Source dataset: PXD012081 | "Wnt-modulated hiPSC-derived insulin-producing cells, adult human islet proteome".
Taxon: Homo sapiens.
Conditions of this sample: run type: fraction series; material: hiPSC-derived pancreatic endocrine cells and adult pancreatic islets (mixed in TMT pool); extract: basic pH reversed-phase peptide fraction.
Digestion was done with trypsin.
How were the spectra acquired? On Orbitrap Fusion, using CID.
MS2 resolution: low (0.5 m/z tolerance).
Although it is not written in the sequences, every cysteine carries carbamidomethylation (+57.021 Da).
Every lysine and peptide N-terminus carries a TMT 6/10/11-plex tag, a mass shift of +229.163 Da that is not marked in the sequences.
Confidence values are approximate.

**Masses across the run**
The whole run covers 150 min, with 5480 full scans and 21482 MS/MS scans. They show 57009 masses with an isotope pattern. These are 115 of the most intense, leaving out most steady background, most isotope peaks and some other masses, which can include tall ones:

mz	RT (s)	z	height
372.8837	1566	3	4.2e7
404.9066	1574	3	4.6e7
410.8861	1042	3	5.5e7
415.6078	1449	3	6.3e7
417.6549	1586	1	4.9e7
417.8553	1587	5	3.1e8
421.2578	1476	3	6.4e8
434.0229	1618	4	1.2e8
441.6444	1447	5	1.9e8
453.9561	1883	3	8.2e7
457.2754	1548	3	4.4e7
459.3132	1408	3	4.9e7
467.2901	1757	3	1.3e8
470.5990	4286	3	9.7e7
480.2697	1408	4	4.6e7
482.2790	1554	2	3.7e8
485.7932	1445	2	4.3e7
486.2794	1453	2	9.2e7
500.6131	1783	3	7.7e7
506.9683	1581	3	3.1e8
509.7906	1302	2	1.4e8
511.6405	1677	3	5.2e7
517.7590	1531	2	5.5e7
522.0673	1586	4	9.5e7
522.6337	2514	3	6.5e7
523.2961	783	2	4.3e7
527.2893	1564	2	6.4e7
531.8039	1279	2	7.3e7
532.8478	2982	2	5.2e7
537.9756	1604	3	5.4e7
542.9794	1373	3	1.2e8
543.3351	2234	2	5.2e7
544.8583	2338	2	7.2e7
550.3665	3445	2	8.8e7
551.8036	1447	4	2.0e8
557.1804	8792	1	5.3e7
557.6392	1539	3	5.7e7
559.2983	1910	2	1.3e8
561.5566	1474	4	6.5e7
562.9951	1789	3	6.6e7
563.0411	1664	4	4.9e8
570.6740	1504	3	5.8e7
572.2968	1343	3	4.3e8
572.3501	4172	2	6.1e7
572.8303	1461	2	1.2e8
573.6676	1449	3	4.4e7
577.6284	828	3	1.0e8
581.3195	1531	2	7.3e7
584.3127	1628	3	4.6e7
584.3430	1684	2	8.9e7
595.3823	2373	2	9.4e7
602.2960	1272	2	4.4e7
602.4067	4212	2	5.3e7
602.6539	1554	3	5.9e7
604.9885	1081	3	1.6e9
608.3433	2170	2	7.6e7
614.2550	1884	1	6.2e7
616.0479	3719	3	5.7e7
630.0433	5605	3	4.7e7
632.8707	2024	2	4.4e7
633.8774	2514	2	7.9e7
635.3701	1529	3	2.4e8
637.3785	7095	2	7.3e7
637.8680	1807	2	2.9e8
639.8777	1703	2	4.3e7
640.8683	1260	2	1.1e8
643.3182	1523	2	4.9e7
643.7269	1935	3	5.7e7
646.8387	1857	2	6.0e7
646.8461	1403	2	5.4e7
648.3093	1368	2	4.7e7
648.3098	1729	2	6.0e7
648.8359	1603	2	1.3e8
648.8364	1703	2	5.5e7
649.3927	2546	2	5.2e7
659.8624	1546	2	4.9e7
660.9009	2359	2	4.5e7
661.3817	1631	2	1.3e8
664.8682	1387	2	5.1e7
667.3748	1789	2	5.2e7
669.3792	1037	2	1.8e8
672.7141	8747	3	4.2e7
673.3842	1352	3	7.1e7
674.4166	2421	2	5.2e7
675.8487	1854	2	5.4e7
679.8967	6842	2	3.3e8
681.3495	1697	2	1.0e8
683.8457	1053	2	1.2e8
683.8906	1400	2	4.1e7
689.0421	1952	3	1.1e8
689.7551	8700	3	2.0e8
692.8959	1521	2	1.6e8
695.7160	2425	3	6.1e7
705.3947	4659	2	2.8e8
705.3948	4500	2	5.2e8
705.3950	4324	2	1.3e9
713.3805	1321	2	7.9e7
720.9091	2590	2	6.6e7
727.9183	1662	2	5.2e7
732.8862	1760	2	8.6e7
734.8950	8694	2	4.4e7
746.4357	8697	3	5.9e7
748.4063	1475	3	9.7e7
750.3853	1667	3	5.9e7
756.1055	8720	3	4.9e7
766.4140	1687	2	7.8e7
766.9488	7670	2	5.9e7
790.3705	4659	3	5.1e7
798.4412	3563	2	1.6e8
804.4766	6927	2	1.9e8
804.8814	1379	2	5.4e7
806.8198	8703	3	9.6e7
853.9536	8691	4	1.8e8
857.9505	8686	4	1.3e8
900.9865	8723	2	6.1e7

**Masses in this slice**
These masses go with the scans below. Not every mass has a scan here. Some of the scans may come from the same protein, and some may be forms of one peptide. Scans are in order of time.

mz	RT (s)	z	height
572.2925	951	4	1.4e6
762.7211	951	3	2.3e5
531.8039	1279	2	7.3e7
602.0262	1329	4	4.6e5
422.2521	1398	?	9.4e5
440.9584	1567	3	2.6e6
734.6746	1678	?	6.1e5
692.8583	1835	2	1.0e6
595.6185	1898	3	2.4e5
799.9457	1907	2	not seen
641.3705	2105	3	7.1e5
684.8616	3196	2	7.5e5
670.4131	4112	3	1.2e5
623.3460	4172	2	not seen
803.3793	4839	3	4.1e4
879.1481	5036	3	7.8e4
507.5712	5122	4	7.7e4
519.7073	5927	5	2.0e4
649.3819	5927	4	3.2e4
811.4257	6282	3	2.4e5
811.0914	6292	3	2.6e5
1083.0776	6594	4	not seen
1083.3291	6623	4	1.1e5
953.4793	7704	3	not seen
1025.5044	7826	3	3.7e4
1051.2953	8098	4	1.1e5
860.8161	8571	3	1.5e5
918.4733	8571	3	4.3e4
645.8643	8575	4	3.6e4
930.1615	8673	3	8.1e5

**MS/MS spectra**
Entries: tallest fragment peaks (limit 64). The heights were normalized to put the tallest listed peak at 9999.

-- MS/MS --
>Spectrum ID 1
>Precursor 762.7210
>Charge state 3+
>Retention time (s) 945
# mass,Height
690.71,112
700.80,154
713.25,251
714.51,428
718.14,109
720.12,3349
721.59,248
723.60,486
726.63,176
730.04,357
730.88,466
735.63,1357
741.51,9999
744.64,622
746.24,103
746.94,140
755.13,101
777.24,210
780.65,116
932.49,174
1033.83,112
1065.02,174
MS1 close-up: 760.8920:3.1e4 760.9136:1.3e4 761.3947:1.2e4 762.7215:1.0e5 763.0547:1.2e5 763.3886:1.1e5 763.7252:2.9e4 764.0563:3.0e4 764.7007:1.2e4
Peak assignments: nothing assigned
Candidate: RM(+15.99)EDETQKELETM(+15.99)R
Probability: 90%

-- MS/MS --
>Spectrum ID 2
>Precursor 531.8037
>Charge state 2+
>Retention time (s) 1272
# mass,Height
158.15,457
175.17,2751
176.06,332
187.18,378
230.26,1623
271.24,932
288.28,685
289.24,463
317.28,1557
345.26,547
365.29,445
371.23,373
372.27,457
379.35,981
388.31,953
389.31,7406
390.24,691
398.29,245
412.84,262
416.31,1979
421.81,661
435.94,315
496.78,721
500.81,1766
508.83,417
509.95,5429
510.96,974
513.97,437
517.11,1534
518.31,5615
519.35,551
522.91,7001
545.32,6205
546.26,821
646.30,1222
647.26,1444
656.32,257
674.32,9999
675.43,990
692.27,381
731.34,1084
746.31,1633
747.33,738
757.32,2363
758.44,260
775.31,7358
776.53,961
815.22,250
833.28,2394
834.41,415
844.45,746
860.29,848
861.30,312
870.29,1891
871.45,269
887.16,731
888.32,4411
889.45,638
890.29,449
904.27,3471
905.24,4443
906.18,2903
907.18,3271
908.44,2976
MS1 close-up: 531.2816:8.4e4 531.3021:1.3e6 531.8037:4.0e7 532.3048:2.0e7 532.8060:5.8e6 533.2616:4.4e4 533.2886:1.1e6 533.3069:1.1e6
Peak assignments: 175.17 -> y1 +R, 288.28 -> y2 +L, 389.31 -> y3 +T, 518.31 -> y4 +E, 647.26 -> y5 +E, 746.31 -> y6 +V, 317.28 -> b1 +S, 416.31 -> b2 +V, 545.32 -> b3 +E, 674.32 -> b4 +E, 775.31 -> b5 +T, 158.15 -> y1-NH3, 271.24 -> y2-NH3, 371.23 -> y3-H2O, 372.27 -> y3-NH3, 398.29 -> b2-H2O, 656.32 -> b4-H2O, 757.32 -> b5-H2O, 388.31 -> a2, 522.91 -> precursor-H2O 2+, 390.24 -> y3 isotope, 519.35 -> y4 isotope, 546.26 -> b3 isotope, 675.43 -> b4 isotope, 747.33 -> y6 isotope, 758.44 -> b5-H2O isotope
Candidate: SVEETLR
Probability: 80%
Other candidates: SVEETIR (confidence 20%)
These differ only by I and L, which have the same mass.

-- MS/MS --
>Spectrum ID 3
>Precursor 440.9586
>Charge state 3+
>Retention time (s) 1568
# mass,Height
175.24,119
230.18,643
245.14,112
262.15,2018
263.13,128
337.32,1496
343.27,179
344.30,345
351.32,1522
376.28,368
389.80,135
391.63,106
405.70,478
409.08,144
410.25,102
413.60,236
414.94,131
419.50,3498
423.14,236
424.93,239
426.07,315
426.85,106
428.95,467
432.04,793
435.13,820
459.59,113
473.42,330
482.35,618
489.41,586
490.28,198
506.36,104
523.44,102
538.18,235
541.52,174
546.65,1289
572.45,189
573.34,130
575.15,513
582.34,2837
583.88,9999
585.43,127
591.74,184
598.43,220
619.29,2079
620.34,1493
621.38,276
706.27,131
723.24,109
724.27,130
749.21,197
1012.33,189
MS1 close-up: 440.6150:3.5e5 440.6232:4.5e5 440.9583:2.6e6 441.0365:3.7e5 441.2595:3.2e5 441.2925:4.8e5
Peak assignments: 376.28 -> y1 +K, 489.41 -> y2 +L, 426.07 -> y5 2+ +TIF, 473.42 -> b6 2+, 619.29 -> y3-NH3, 435.13 -> precursor-H2O 3+, 490.28 -> y2 isotope
Candidate: LQTIFLK
Probability: 35%
Other candidates: NKIAFLR via the M+1 peak (confidence 15%)
Another sequence also explains some of the peaks.

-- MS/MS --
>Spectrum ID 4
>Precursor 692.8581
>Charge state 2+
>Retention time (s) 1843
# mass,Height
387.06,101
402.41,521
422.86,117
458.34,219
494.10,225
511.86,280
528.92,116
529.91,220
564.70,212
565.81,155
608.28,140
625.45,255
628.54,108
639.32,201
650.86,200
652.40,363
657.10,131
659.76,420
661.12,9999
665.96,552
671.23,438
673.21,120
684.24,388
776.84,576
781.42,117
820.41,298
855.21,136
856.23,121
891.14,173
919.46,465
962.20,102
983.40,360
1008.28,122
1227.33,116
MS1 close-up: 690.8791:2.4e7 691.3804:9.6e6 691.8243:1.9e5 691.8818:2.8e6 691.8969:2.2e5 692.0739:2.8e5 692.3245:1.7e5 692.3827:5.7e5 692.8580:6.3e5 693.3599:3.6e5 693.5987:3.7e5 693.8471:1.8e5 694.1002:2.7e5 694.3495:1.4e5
Peak assignments: 402.41 -> y3 +NLR, 983.40 -> b6
Candidate: M(+15.99)NITYDNLR
Probability: 90%

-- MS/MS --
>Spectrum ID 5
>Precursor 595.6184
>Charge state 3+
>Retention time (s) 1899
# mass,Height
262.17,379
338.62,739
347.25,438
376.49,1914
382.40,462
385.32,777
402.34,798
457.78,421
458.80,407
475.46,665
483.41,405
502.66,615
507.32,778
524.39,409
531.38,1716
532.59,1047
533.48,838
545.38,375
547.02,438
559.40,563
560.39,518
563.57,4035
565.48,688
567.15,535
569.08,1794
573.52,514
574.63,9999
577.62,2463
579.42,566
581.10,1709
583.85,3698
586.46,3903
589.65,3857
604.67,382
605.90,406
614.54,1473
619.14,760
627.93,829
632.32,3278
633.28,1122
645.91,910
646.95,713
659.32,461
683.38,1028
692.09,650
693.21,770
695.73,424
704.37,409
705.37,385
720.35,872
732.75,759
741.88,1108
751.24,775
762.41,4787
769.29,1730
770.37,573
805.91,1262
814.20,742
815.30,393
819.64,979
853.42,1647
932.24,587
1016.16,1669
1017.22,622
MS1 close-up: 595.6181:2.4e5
Peak assignments: 402.34 -> y3 +VQR, 531.38 -> y4 +E, 632.32 -> y5 +T, 769.29 -> y6 +H, 507.32 -> b2 +YN, 693.21 -> b3 +W, 853.42 -> b4 +C, 577.62 -> b6 2+ +YH, 627.93 -> b7 2+ +T, 741.88 -> b9 2+ +EV, 805.91 -> b10 2+ +Q, 683.38 -> b8-H2O 2+, 589.65 -> precursor-H2O 3+, 633.28 -> y5 isotope, 770.37 -> y6 isotope
Candidate: YNWCYHTEVQR
Probability: 99%

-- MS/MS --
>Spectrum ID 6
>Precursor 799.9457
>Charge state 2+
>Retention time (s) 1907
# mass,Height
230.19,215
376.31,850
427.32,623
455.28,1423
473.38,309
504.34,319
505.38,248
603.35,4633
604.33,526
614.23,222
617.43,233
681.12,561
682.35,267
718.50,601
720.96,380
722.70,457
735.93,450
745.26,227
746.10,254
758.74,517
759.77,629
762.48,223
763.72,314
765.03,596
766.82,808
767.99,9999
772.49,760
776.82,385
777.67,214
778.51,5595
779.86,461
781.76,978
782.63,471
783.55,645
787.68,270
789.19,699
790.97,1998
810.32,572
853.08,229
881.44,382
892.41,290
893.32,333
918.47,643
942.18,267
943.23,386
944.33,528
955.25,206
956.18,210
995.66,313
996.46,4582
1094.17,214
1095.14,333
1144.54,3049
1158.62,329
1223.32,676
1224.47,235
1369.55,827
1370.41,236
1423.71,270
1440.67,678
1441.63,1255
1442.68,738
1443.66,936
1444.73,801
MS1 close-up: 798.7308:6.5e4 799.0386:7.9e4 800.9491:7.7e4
Peak assignments: 376.31 -> y1 +K, 603.35 -> y4 +GGL, 718.50 -> y5 +D, 918.47 -> y7 +EA, 1144.54 -> y9 +PE, 455.28 -> b2 +PQ, 810.32 -> b5 +PEE, 881.44 -> b6 +A, 996.46 -> b7 +D, 772.49 -> y6-NH3, 427.32 -> a2, 790.97 -> precursor-H2O 2+, 604.33 -> y4 isotope
Candidate: PQPEEADGGLK
Probability: 99%

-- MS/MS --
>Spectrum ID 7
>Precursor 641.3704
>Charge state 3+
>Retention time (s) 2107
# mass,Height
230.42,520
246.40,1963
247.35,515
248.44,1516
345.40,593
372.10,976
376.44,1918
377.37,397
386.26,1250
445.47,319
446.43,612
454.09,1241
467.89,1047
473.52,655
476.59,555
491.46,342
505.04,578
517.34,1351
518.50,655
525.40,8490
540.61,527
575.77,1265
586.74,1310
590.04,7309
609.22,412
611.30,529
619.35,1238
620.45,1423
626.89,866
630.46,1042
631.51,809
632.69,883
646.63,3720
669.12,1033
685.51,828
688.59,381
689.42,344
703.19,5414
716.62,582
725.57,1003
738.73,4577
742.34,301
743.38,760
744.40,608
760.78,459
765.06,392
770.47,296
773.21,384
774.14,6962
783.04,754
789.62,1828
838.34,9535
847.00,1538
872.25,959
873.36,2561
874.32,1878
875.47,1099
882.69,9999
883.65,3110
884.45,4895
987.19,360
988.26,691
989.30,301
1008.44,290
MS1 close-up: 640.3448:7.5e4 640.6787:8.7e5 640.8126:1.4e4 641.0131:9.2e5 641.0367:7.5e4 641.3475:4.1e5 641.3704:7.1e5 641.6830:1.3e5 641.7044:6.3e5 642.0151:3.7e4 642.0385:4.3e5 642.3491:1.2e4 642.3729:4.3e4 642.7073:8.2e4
Peak assignments: 376.44 -> y1 +K, 491.46 -> y2 +D, 246.40 -> y2 2+, 1008.44 -> y4 +CK, 505.04 -> y4 2+, 619.35 -> y7 2+ +GTA, 669.12 -> y8 2+ +V, 725.57 -> y9 2+ +L, 789.62 -> y11 2+ +GA, 685.51 -> b5, 742.34 -> b6 +G, 372.10 -> b6 2+, 774.14 -> b11 2+, 377.37 -> y1 isotope
Candidate: DGALVGTACKDK
Probability: 99%

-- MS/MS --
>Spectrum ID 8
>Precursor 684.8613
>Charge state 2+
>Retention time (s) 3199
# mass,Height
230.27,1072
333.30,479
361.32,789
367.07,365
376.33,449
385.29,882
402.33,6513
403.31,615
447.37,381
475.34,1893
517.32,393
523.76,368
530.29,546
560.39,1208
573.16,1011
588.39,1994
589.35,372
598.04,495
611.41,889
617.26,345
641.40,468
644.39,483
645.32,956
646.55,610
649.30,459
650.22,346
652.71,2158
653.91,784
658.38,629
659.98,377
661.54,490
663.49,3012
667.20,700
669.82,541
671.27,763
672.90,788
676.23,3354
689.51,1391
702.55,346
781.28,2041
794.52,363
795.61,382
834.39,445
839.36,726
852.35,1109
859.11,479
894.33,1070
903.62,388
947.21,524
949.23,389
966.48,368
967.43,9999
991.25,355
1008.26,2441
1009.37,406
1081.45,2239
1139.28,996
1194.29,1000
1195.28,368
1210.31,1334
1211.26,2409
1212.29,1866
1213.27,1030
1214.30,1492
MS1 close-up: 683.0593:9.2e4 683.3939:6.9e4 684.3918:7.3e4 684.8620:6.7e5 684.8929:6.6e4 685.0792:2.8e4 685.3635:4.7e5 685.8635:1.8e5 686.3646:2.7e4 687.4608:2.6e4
Peak assignments: 402.33 -> y3 +NLR, 517.32 -> y4 +D, 781.28 -> y6 +TY, 894.33 -> y7 +I, 1008.26 -> y8 +N, 361.32 -> b1 +M, 475.34 -> b2 +N, 588.39 -> b3 +I, 689.51 -> b4 +T, 852.35 -> b5 +Y, 967.43 -> b6 +D, 1081.45 -> b7 +N, 1194.29 -> b8 +L, 385.29 -> y3-NH3, 671.27 -> b4-H2O, 834.39 -> b5-H2O, 333.30 -> a1, 560.39 -> a3, 676.23 -> precursor-H2O 2+, 403.31 -> y3 isotope, 589.35 -> b3 isotope, 1009.37 -> y8 isotope, 1195.28 -> b8 isotope
Candidate: MNITYDNLR
Probability: 99%

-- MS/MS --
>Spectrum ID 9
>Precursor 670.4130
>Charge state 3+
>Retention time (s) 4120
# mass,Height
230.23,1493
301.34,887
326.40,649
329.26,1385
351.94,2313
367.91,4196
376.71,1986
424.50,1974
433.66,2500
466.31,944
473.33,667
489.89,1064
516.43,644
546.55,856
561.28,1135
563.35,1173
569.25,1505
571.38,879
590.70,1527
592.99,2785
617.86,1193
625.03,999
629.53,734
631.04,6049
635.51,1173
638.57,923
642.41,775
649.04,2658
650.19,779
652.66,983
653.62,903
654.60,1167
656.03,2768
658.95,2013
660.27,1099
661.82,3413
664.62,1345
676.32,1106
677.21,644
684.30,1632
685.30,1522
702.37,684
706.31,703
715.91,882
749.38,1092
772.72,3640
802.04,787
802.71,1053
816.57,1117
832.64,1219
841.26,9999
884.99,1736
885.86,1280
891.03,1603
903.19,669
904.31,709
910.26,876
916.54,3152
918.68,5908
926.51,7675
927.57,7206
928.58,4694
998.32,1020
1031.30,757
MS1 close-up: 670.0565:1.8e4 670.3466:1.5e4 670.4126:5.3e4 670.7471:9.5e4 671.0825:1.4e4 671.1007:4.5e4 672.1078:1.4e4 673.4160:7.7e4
Peak assignments: 702.37 -> y4, 351.94 -> y4 2+, 918.68 -> y6 +SE, 516.43 -> y7 2+ +L, 629.53 -> y9 2+ +LI, 715.91 -> y11 2+ +AT, 772.72 -> y12 2+ +N, 841.26 -> y13 2+ +H, 561.28 -> y13 3+, 329.26 -> b1 +V, 466.31 -> b2 +H, 326.40 -> b4 2+ +NA, 489.89 -> b7 2+ +TLI, 546.55 -> b8 2+ +L, 654.60 -> b10 2+ +SE, 563.35 -> b3-NH3, 301.34 -> a1, 664.62 -> precursor-H2O 3+
Candidate: VHNATLILSEGLKR
Probability: 99%

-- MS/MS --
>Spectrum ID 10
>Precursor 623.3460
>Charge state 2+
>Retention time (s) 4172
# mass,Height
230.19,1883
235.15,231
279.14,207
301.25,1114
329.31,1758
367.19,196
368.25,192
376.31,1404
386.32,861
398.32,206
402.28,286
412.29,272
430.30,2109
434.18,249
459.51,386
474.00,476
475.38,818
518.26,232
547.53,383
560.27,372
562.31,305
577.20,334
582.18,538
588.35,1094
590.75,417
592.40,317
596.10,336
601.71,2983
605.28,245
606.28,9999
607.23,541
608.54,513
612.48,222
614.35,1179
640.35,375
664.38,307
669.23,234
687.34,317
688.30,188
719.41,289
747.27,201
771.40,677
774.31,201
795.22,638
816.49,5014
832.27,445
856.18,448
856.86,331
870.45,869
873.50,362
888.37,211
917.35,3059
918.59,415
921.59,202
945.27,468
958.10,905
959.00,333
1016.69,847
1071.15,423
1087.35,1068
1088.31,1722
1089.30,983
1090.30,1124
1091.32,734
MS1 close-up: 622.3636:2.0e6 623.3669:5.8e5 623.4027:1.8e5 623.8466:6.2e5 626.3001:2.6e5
Peak assignments: 582.18 -> y4, 669.23 -> y5 +S, 832.27 -> y6 +Y, 945.27 -> y7 +L, 301.25 -> b1 +A, 577.20 -> b3 +LY, 664.38 -> b4 +S, 795.22 -> b5 +M, 434.18 -> y3-NH3, 386.32 -> a2, 614.35 -> precursor-H2O 2+
Candidate: ALYSMYLR
Probability: 90%

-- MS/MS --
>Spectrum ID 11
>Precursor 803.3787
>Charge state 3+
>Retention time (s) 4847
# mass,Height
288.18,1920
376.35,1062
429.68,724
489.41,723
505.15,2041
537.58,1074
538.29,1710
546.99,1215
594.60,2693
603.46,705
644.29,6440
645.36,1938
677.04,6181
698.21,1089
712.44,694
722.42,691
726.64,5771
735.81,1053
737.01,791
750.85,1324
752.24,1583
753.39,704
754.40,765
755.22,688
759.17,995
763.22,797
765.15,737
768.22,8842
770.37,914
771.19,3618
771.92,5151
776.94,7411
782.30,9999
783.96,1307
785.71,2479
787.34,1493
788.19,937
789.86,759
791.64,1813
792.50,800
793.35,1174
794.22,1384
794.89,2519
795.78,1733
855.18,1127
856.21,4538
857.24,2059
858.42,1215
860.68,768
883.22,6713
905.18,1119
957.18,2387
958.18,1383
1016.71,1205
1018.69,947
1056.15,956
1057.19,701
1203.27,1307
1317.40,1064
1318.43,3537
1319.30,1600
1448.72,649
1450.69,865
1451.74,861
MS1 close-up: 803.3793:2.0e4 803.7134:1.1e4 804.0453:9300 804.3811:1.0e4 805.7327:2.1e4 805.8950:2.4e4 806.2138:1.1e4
Peak assignments: 546.99 -> y5, 644.29 -> y6 +P, 759.17 -> y7 +D, 856.21 -> y8 +P, 957.18 -> y9 +T, 1203.27 -> y11 +M(+15.99)V, 698.21 -> b4, 429.68 -> b5 2+ +C, 603.46 -> b8 2+ +FSI, 677.04 -> b9 2+ +M(+15.99), 726.64 -> b10 2+ +V, 776.94 -> b11 2+ +T, 883.22 -> b13 2+ +PD, 645.36 -> y6 isotope, 857.24 -> y8 isotope, 958.18 -> y9 isotope
Candidate: AEMHCFSIM(+15.99)VTPDPSTPSR
Probability: 99%

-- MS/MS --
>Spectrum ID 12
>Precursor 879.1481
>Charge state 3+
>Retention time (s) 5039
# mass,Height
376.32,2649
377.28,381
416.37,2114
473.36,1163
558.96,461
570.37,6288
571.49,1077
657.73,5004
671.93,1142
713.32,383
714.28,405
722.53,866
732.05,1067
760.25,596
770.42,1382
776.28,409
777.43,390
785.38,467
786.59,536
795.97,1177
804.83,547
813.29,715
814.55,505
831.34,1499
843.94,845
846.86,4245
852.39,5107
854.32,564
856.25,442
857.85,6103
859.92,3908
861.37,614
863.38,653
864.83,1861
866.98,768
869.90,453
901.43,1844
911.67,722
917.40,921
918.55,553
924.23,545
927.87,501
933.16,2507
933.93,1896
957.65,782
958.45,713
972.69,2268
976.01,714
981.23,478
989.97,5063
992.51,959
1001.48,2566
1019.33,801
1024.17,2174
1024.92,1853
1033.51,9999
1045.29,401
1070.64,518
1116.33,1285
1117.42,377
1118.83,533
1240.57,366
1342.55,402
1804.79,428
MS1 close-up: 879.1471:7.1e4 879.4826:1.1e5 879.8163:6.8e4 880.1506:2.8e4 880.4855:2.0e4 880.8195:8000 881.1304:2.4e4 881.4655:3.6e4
Peak assignments: 376.32 -> y1 +K, 473.36 -> y2 +P, 570.37 -> y3 +P, 657.73 -> y4 +S, 770.42 -> y5 +L, 917.40 -> y6 +M(+15.99), 1804.79 -> y14, 831.34 -> b3 +EKD, 416.37 -> b3 2+, 558.96 -> b6 2+ +SPT, 1342.55 -> b8 +PE, 671.93 -> b8 2+, 722.53 -> b9 2+ +T, 795.97 -> b10 2+ +F, 989.97 -> b13 2+ +QM(+15.99)L, 1033.51 -> b14 2+ +S, 814.55 -> b3-NH3, 901.43 -> b4-NH3, 981.23 -> b13-H2O 2+, 859.92 -> b11 2+ or y13 2+, 1024.92 -> b14-H2O 2+ or b14-NH3 2+, 377.28 -> y1 isotope, 571.49 -> y3 isotope
Candidate: EKDSPTPETFQM(+15.99)LSPPK
Probability: 99%

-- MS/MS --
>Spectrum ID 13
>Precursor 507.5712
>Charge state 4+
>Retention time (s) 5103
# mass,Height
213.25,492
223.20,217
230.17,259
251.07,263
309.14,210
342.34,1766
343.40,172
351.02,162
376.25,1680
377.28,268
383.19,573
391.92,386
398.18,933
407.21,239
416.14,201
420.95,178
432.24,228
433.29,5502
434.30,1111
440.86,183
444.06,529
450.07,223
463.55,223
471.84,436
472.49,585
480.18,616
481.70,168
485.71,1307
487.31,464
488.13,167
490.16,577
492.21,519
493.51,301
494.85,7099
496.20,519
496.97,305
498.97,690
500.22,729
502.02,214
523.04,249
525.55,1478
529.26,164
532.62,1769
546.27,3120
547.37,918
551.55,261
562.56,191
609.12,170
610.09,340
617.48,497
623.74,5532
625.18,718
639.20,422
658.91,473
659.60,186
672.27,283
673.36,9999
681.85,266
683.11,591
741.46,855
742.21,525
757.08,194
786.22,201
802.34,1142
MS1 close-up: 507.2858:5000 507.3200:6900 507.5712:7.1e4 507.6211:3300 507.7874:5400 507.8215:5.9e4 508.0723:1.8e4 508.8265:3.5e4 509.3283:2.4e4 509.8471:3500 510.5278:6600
Peak assignments: 376.25 -> y1 +K, 433.29 -> y2 +G, 546.27 -> y3 +I, 342.34 -> y4 2+ +H, 525.55 -> b5 2+, 623.74 -> b7 2+ +PV, 673.36 -> b8 2+ +V, 741.46 -> b9 2+ +H, 494.85 -> b9 3+, 532.62 -> b10 3+ or y10-H2O 3+, 377.28 -> y1 isotope, 434.30 -> y2 isotope, 547.37 -> y3 isotope
Candidate: LADKYPVVHIGK
Probability: 99%

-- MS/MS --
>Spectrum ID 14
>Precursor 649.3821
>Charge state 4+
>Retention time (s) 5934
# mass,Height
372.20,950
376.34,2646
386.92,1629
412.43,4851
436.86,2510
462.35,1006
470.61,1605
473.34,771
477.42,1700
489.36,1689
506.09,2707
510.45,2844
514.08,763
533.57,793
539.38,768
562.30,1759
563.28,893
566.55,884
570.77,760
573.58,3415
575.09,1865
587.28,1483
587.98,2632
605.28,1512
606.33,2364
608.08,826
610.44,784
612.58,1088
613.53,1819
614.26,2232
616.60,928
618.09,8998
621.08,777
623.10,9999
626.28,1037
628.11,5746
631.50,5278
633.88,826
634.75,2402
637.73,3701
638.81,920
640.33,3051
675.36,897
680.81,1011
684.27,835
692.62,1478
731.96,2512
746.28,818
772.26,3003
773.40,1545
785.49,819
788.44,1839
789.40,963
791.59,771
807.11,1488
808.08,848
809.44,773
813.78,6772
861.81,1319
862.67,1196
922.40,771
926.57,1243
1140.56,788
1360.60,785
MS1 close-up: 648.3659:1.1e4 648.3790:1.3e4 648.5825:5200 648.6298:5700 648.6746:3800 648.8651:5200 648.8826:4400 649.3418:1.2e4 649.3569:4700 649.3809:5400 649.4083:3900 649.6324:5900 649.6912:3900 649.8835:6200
Peak assignments: 376.34 -> y1 +K, 489.36 -> y4 2+ +PFK, 788.44 -> y9 2+, 926.57 -> y11 2+ +EF, 606.33 -> b4, 372.20 -> b5 2+ +H, 436.86 -> b6 2+ +E, 510.45 -> b7 2+ +F, 623.10 -> b9 2+ +IL, 1360.60 -> b10 +D, 680.81 -> b10 2+, 809.44 -> b12 2+ +TR, 922.40 -> b14-H2O 2+, 618.09 -> y6 2+ or y11 3+
Candidate: GYVGHEFILDTRPFKK
Probability: 99%

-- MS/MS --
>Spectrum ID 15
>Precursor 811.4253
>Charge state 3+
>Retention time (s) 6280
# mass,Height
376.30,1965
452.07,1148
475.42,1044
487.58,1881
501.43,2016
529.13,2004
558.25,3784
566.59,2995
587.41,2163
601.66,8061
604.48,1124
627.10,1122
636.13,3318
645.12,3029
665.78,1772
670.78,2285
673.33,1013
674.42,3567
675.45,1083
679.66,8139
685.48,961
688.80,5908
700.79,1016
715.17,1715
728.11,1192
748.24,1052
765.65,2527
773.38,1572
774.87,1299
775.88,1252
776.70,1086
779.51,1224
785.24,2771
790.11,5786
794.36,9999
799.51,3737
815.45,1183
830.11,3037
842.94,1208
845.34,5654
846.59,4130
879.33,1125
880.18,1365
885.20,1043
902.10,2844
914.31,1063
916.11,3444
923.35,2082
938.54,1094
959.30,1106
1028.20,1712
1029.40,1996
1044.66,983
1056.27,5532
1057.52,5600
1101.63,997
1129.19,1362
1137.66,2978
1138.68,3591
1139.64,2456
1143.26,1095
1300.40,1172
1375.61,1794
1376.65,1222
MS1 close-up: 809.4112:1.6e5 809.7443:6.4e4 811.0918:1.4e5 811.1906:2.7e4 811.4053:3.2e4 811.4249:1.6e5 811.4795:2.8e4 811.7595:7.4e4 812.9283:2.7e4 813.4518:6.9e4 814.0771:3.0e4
Peak assignments: 748.24 -> y6, 845.34 -> y7 +P, 959.30 -> y8 +N, 1056.27 -> y9 +P, 529.13 -> y9 2+, 765.65 -> y14 2+, 452.07 -> b5 2+, 558.25 -> b7 2+ +VL, 601.66 -> b8 2+ +S, 645.12 -> b9 2+ +S, 688.80 -> b10 2+ +S, 794.36 -> b12 2+ +PN, 842.94 -> b13 2+ +P, 916.11 -> b14 2+ +F, 1029.40 -> b16 2+ +PE
Candidate: LREN(+0.98)CVLSSSPNPFPEISR
Probability: 50%
Other candidates: LRENCVLSSSPNPFPEISR via the M+1 peak (confidence 35%)
Either deamidation, or the instrument picked a heavier isotope.

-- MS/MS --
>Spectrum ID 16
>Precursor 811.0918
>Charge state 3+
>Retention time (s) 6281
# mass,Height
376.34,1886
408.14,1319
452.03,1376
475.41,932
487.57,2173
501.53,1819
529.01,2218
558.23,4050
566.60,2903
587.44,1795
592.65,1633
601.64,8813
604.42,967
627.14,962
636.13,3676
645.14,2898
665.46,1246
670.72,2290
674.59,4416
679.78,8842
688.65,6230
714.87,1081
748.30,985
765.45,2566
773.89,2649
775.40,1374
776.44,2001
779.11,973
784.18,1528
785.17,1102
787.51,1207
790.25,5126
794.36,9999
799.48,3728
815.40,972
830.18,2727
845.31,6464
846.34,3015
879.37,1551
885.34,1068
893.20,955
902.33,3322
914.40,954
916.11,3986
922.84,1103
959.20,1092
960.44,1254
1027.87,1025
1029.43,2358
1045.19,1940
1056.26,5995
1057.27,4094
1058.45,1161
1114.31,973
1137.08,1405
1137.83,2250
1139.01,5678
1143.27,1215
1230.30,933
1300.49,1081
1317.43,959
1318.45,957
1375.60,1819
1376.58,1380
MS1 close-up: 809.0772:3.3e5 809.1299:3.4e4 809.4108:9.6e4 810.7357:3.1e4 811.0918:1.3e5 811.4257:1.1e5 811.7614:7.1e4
Peak assignments: 748.30 -> y6, 845.31 -> y7 +P, 959.20 -> y8 +N, 1056.26 -> y9 +P, 529.01 -> y9 2+, 1143.27 -> y10 +S, 1230.30 -> y11 +S, 1317.43 -> y12 +S, 765.45 -> y14 2+ +VL, 1045.19 -> y18 2+, 558.23 -> b7 2+, 645.14 -> b9 2+ +SS, 1375.60 -> b10 +S, 688.65 -> b10 2+, 794.36 -> b12 2+ +PN, 916.11 -> b14 2+ +PF, 1029.43 -> b16 2+ +PE, 885.34 -> b5-NH3, 902.33 -> b5 or y16 2+, 846.34 -> y7 isotope, 1057.27 -> y9 isotope, 1318.45 -> y12 isotope, 1376.58 -> b10 isotope
Candidate: LRENCVLSSSPNPFPEISR
Probability: 99%

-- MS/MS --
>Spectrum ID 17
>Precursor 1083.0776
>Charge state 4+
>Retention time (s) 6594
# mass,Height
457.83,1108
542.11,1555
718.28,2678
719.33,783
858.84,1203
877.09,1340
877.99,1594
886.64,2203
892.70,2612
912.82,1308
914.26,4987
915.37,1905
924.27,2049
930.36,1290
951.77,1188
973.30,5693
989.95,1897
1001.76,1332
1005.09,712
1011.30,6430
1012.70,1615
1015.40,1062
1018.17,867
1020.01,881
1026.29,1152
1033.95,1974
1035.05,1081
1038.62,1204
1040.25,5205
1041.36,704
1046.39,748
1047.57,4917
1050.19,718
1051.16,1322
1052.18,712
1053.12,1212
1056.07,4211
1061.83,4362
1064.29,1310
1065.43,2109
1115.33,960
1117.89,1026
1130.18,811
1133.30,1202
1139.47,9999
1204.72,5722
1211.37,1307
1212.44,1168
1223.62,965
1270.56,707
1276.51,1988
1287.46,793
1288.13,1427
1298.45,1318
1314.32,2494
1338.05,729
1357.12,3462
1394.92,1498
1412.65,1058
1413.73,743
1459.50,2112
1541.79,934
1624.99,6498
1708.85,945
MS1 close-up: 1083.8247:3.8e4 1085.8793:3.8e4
Peak assignments: 718.28 -> y6, 914.26 -> y8 +PV, 457.83 -> y8 2+, 1211.37 -> y11 +EPA, 1298.45 -> y12 +S, 1412.65 -> y13 +N, 1541.79 -> y14 +E, 1026.29 -> y19 2+, 1204.72 -> y23 2+, 1624.99 -> b10, 912.82 -> b12 2+ +EA, 1047.57 -> b15 2+ +PTA, 1223.62 -> b19 2+, 1288.13 -> b20 2+ +Q, 858.84 -> b20 3+, 1338.05 -> b21 2+ +T, 892.70 -> b21 3+, 1394.92 -> b22 2+ +L, 930.36 -> b22 3+, 1459.50 -> b23 2+ +E, 973.30 -> b23 3+, 1011.30 -> b24 3+ +N, 1040.25 -> b25 3+ +S, 1708.85 -> b28 2+ +EPA, 1314.32 -> b33 3+, 1357.12 -> b34 3+ +Q, 1065.43 -> y10-NH3, 1139.47 -> b28 3+ or b17 2+, 1276.51 -> b32 3+ or y34-H2O 3+, 719.33 -> y6 isotope, 915.37 -> y8 isotope, 1212.44 -> y11 isotope, 1413.73 -> y13 isotope
Candidate: RVEIQM(+15.99)PKPAEAPTAPSPAQTLENSEPAPVSQLQSR
Probability: 99%

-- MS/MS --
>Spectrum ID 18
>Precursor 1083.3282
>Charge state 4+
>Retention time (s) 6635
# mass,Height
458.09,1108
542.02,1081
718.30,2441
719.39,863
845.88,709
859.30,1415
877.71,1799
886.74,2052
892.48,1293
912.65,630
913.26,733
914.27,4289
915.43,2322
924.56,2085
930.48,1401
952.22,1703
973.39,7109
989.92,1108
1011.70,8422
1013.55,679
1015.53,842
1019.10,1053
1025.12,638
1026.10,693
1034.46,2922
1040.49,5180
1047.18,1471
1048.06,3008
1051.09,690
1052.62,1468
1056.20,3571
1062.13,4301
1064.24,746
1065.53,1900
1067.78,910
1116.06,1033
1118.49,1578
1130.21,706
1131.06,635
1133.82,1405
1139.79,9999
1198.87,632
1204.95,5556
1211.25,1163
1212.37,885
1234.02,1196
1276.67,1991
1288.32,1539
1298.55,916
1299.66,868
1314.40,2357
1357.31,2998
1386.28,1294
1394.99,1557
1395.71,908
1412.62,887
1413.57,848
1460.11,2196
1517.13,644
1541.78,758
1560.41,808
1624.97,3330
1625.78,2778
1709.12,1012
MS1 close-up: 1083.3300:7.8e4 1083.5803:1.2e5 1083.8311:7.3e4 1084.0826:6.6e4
Peak assignments: 718.30 -> y6, 914.27 -> y8 +PV, 542.02 -> y10 2+ +PA, 1298.55 -> y12 +SE, 1412.62 -> y13 +N, 1541.78 -> y14 +E, 1118.49 -> y21 2+, 1624.97 -> b10, 877.71 -> b11 2+ +E, 913.26 -> b12 2+ +A, 1048.06 -> b15 2+ +PTA, 1139.79 -> b17 2+ +PS, 1394.99 -> b22 2+, 930.48 -> b22 3+, 973.39 -> b23 3+ +E, 1040.49 -> b25 3+ +NS, 1065.53 -> y10-NH3, 1395.71 -> y13-NH3, 1204.95 -> y23 2+ or b30 3+, 719.39 -> y6 isotope, 915.43 -> y8 isotope, 1299.66 -> y12 isotope, 1413.57 -> y13 isotope, 1625.78 -> b10 isotope
Candidate: RVEIQM(+15.99)PKPAEAPTAPSPAQTLENSEPAPVSQLQSR via the M+1 peak
Probability: 30%
Other candidates: RVEIQ(+0.98)M(+15.99)PKPAEAPTAPSPAQTLENSEPAPVSQLQSR (confidence 30%); RVEIQM(+15.99)PKPAEAPTAPSPAQ(+0.98)TLENSEPAPVSQLQSR (confidence 10%)

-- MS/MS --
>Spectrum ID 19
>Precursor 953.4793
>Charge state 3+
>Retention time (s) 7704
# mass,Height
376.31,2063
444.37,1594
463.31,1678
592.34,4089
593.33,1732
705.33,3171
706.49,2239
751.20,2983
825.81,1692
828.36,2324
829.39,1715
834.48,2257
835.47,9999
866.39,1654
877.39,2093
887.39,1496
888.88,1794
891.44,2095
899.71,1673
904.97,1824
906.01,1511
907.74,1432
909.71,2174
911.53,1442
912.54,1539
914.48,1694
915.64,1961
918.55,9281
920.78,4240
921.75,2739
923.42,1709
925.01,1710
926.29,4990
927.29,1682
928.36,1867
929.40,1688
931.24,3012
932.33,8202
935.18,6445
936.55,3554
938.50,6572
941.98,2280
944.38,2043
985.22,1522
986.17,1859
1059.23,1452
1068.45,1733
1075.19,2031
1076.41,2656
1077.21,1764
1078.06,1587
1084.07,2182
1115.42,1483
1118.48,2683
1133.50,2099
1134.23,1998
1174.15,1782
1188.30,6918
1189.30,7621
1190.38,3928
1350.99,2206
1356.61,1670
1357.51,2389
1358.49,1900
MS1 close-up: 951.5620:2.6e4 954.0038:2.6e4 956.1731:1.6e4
Peak assignments: 376.31 -> y1 +K, 463.31 -> y2 +S, 592.34 -> y3 +E, 705.33 -> y4 +I, 891.44 -> y15 2+, 1115.42 -> y19 2+, 828.36 -> b6, 1076.41 -> b19 2+, 944.38 -> y7-H2O, 751.20 -> y12 2+ or b13 2+, 887.39 -> y6-H2O or a7, 1188.30 -> b9 or b21-H2O 2+, 1356.61 -> y10 or b11, 593.33 -> y3 isotope
Candidate: DVPSSLSCLPASGSM(+15.99)CGSLIESK via the M+2 peak
Probability: 90%
Other candidates: DVPSSLSCLP(+15.99)ASGSMCGSLIESK via the M+2 peak (confidence 10%)
The site of the modification is ambiguous.

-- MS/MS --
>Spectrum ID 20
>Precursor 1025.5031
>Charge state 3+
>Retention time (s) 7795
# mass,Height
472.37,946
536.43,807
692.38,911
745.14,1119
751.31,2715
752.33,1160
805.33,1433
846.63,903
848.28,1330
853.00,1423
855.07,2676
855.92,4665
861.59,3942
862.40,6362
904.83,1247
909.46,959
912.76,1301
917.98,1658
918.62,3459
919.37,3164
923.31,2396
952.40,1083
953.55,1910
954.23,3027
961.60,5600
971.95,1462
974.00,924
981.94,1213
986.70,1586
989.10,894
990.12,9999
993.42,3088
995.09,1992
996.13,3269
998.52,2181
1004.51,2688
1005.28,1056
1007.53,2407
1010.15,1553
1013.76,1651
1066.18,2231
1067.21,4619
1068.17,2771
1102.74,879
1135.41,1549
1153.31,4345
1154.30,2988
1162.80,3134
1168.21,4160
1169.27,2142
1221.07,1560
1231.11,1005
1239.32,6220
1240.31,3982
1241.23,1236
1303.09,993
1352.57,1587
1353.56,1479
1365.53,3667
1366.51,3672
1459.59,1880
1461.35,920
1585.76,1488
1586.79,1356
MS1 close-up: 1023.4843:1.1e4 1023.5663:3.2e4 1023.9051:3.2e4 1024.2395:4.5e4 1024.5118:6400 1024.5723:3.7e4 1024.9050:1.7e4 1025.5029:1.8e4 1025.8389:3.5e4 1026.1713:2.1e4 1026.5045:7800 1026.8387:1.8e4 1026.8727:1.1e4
Peak assignments: 751.31 -> y4, 923.31 -> y6 +GD, 1010.15 -> y7 +S, 1067.21 -> y8 +G, 1168.21 -> y9 +T, 1239.32 -> y10 +A, 1352.57 -> y11 +I, 745.14 -> y12 2+ +H, 855.07 -> y14 2+ +GY, 912.76 -> y15 2+ +N(+0.98), 961.60 -> y16 2+ +P, 692.38 -> b4, 805.33 -> b5 +I, 919.37 -> b6 +N, 1153.31 -> b8 +FS, 1365.53 -> b10 +PN(+0.98), 1585.76 -> b12 +GY, 861.59 -> b13 2+ +H, 918.62 -> b14 2+ +I, 954.23 -> b15 2+ +A, 1004.51 -> b16 2+ +T, 1162.80 -> b20 2+, 848.28 -> y5-H2O, 952.40 -> y16-H2O 2+, 909.46 -> b14-H2O 2+, 1135.41 -> y19 2+ or b8-H2O, 752.33 -> y4 isotope, 1068.17 -> y8 isotope, 1154.30 -> b8 isotope, 1169.27 -> y9 isotope, 1240.31 -> y10 isotope, 1353.56 -> y11 isotope, 1366.51 -> b10 isotope, 1586.79 -> b12 isotope
Candidate: EIYGINFSPN(+0.98)GYHIATGSGDNTCK
Probability: 85%

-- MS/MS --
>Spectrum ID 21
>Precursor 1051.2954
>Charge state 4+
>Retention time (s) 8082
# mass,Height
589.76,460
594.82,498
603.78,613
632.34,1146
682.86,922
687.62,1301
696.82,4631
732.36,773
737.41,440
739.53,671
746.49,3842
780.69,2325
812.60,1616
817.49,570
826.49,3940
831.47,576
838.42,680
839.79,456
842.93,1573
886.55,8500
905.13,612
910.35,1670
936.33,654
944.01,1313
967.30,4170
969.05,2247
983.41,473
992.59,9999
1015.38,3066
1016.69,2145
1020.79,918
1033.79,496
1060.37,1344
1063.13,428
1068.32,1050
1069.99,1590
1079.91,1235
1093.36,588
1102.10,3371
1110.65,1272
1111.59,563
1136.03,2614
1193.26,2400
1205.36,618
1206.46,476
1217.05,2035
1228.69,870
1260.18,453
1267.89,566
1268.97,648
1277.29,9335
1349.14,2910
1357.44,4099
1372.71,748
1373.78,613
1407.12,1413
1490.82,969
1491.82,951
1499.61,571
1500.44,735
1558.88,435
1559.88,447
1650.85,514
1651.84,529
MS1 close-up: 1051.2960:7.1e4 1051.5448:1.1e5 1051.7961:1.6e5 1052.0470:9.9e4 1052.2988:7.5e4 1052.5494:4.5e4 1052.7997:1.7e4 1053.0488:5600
Peak assignments: 831.47 -> y6, 1015.38 -> y8 +PS, 1372.71 -> y9 +K, 1136.03 -> y17 2+, 1499.61 -> y24 2+, 739.53 -> b4, 838.42 -> b5 +V, 1068.32 -> b7 +ET, 696.82 -> b10 2+ +HGE, 1490.82 -> b11 +V, 1650.85 -> b12 +C, 910.35 -> b14 2+ +PA, 1060.37 -> b16 2+ +NW, 1110.65 -> b17 2+ +T, 1217.05 -> b19 2+ +PD, 1260.18 -> b20 2+ +S, 1558.88 -> y25-H2O 2+, 967.30 -> b15 2+ or b6, 1407.12 -> b23-NH3 2+ or b23-H2O 2+, 1373.78 -> y9 isotope, 1491.82 -> b11 isotope, 1651.84 -> b12 isotope
Candidate: AFQYVETHGEVCPANWTPDSPTIKPSPAASKE
Probability: 99%

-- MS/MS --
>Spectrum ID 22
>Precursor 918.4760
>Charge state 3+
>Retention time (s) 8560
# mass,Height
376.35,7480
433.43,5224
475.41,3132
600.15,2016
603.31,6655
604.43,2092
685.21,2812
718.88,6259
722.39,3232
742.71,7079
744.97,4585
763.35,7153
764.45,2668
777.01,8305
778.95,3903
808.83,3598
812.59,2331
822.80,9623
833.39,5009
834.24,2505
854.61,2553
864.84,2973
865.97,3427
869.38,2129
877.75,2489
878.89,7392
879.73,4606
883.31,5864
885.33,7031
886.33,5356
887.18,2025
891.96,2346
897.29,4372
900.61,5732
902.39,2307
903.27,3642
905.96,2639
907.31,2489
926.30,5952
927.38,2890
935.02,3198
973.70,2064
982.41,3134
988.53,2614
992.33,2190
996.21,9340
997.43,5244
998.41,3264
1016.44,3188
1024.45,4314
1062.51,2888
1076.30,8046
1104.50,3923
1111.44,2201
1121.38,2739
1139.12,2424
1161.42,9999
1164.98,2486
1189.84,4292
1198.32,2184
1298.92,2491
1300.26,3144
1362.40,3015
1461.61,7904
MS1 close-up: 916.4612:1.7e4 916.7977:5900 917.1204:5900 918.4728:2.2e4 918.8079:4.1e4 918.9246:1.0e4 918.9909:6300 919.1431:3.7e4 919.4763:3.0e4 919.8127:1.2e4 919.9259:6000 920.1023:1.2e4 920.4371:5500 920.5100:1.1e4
Peak assignments: 376.35 -> y1 +K, 433.43 -> y2 +G, 603.31 -> y4 +GI, 763.35 -> y5 +C, 926.30 -> y6 +Y, 935.02 -> y15 2+, 1016.44 -> y16 2+ +Y, 722.39 -> b4, 885.33 -> b5 +Y, 982.41 -> b6 +P, 1198.32 -> b8 +SE, 600.15 -> b8 2+, 742.71 -> b11 2+ +GLD, 822.80 -> b12 2+ +C, 878.89 -> b13 2+ +L, 996.21 -> b15 2+ +AY, 1076.30 -> b16 2+ +C, 1104.50 -> b17 2+ +G, 1161.42 -> b18 2+ +I, 1189.84 -> b19 2+ +G, 604.43 -> y4 isotope, 764.45 -> y5 isotope, 927.38 -> y6 isotope
Candidate: IIEHYPSEGLDCLAYCGIGK
Probability: 99%

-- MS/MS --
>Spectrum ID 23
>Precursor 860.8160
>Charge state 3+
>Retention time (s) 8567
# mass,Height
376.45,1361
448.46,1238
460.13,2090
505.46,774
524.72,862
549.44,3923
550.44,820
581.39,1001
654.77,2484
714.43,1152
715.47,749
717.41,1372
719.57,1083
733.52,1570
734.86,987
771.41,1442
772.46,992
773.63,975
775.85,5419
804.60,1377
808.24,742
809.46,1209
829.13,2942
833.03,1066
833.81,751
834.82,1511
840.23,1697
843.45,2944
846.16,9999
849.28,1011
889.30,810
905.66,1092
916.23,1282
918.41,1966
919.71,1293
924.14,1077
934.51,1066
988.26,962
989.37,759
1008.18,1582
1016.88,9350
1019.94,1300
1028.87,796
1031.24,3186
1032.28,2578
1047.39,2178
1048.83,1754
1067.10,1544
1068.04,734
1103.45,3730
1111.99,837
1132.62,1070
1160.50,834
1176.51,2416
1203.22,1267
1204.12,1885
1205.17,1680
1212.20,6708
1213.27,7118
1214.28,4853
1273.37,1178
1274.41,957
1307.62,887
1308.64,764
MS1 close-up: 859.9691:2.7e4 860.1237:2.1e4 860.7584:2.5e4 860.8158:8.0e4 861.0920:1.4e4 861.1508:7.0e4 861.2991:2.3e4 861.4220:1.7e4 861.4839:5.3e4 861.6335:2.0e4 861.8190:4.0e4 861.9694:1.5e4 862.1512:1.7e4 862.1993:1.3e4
Peak assignments: 733.52 -> y2 +KK, 804.60 -> y3 +A, 918.41 -> y4 +N, 1047.39 -> y5 +E, 1160.50 -> y6 +L, 1307.62 -> y7 +F, 775.85 -> y9 2+ +LE, 833.03 -> y10 2+ +D, 1016.88 -> y14 2+, 1067.10 -> y15 2+ +T, 1132.62 -> y16 2+ +M, 717.41 -> b5, 916.23 -> b7 +QA, 1031.24 -> b8 +D, 1273.37 -> b10 +LE, 1103.45 -> b16 2+, 1032.28 -> b8 isotope, 1274.41 -> b10 isotope, 1308.64 -> y7 isotope
Candidate: SMTPAQADLEFLENAKK
Probability: 99%

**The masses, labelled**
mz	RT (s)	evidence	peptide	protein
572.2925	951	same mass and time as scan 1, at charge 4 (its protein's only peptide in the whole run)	RM(+15.99)EDETQKELETM(+15.99)R	PITPNB (rests on one peptide)
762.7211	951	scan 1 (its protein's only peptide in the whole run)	RM(+15.99)EDETQKELETM(+15.99)R	PITPNB (rests on one peptide)
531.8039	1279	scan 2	SVEETLR (I or L uncertain)	PRDX3 (or a close relative)
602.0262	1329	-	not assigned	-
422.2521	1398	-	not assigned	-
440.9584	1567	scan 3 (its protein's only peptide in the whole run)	LQTIFLK (only a guess)	DYSF, if the peptide is right (rests on one peptide)
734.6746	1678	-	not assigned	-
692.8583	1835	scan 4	M(+15.99)NITYDNLR	LTN1
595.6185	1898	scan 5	YNWCYHTEVQR	CHDH
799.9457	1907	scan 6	PQPEEADGGLK	CAPZA1
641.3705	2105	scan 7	DGALVGTACKDK	CORO7
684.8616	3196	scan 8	MNITYDNLR	LTN1
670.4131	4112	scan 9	VHNATLILSEGLKR	GLDC
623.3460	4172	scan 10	ALYSMYLR	LTN1
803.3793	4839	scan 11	AEMHCFSIM(+15.99)VTPDPSTPSR	WDR6
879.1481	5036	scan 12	EKDSPTPETFQM(+15.99)LSPPK	PLOD2 (or a close relative)
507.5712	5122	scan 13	LADKYPVVHIGK	PLOD2 (or a close relative)
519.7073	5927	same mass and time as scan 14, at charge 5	GYVGHEFILDTRPFKK	GLDC
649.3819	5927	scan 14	GYVGHEFILDTRPFKK	GLDC
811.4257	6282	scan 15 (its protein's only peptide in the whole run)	LREN(+0.98)CVLSSSPNPFPEISR (uncertain)	ZNF8 (rests on one peptide)
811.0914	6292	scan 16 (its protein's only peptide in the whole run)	LRENCVLSSSPNPFPEISR	ZNF8 (rests on one peptide)
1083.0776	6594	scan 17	RVEIQM(+15.99)PKPAEAPTAPSPAQTLENSEPAPVSQLQSR	SEPTIN9
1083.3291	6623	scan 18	RVEIQM(+15.99)PKPAEAPTAPSPAQTLENSEPAPVSQLQSR via the M+1 peak (only a guess)	SEPTIN9, if the peptide is right
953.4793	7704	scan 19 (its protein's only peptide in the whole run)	DVPSSLSCLPASGSM(+15.99)CGSLIESK via the M+2 peak (site uncertain)	ZFYVE16 (rests on one peptide)
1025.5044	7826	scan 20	EIYGINFSPN(+0.98)GYHIATGSGDNTCK	PRPF4
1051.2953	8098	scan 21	AFQYVETHGEVCPANWTPDSPTIKPSPAASKE	PRDX3
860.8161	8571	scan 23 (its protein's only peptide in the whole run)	SMTPAQADLEFLENAKK	EPB41 (rests on one peptide)
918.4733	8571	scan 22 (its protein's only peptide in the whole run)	IIEHYPSEGLDCLAYCGIGK	TTC3 (rests on one peptide)
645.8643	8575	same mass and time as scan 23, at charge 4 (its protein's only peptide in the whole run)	SMTPAQADLEFLENAKK	EPB41 (rests on one peptide)
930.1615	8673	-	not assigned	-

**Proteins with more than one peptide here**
- Scans 2 and 21: 2 peptides of Thioredoxin-dependent peroxide reductase, mitochondrial (PRDX3, P30048). These scans cover residues 208-214 and 218-249 of its 256 residues. 1 of the peptides could also come from a close relative.
- Scans 4, 8 and 10: 2 peptides of E3 ubiquitin-protein ligase listerin (LTN1, O94822). These scans cover residues 1057-1065 and 1497-1504 of its 1766 residues.
- Scans 9 and 14: 2 peptides of Glycine dehydrogenase (decarboxylating), mitochondrial (GLDC, P23378). These scans cover residues 411-424 and 857-872 of its 1020 residues.
- Scans 12 and 13: 2 peptides of Isoform 2 of Procollagen-lysine,2-oxoglutarate 5-dioxygenase 2 (PLOD2, O00469-2). These scans cover residues 150-161 and 505-521 of its 758 residues. Each could also come from a close relative.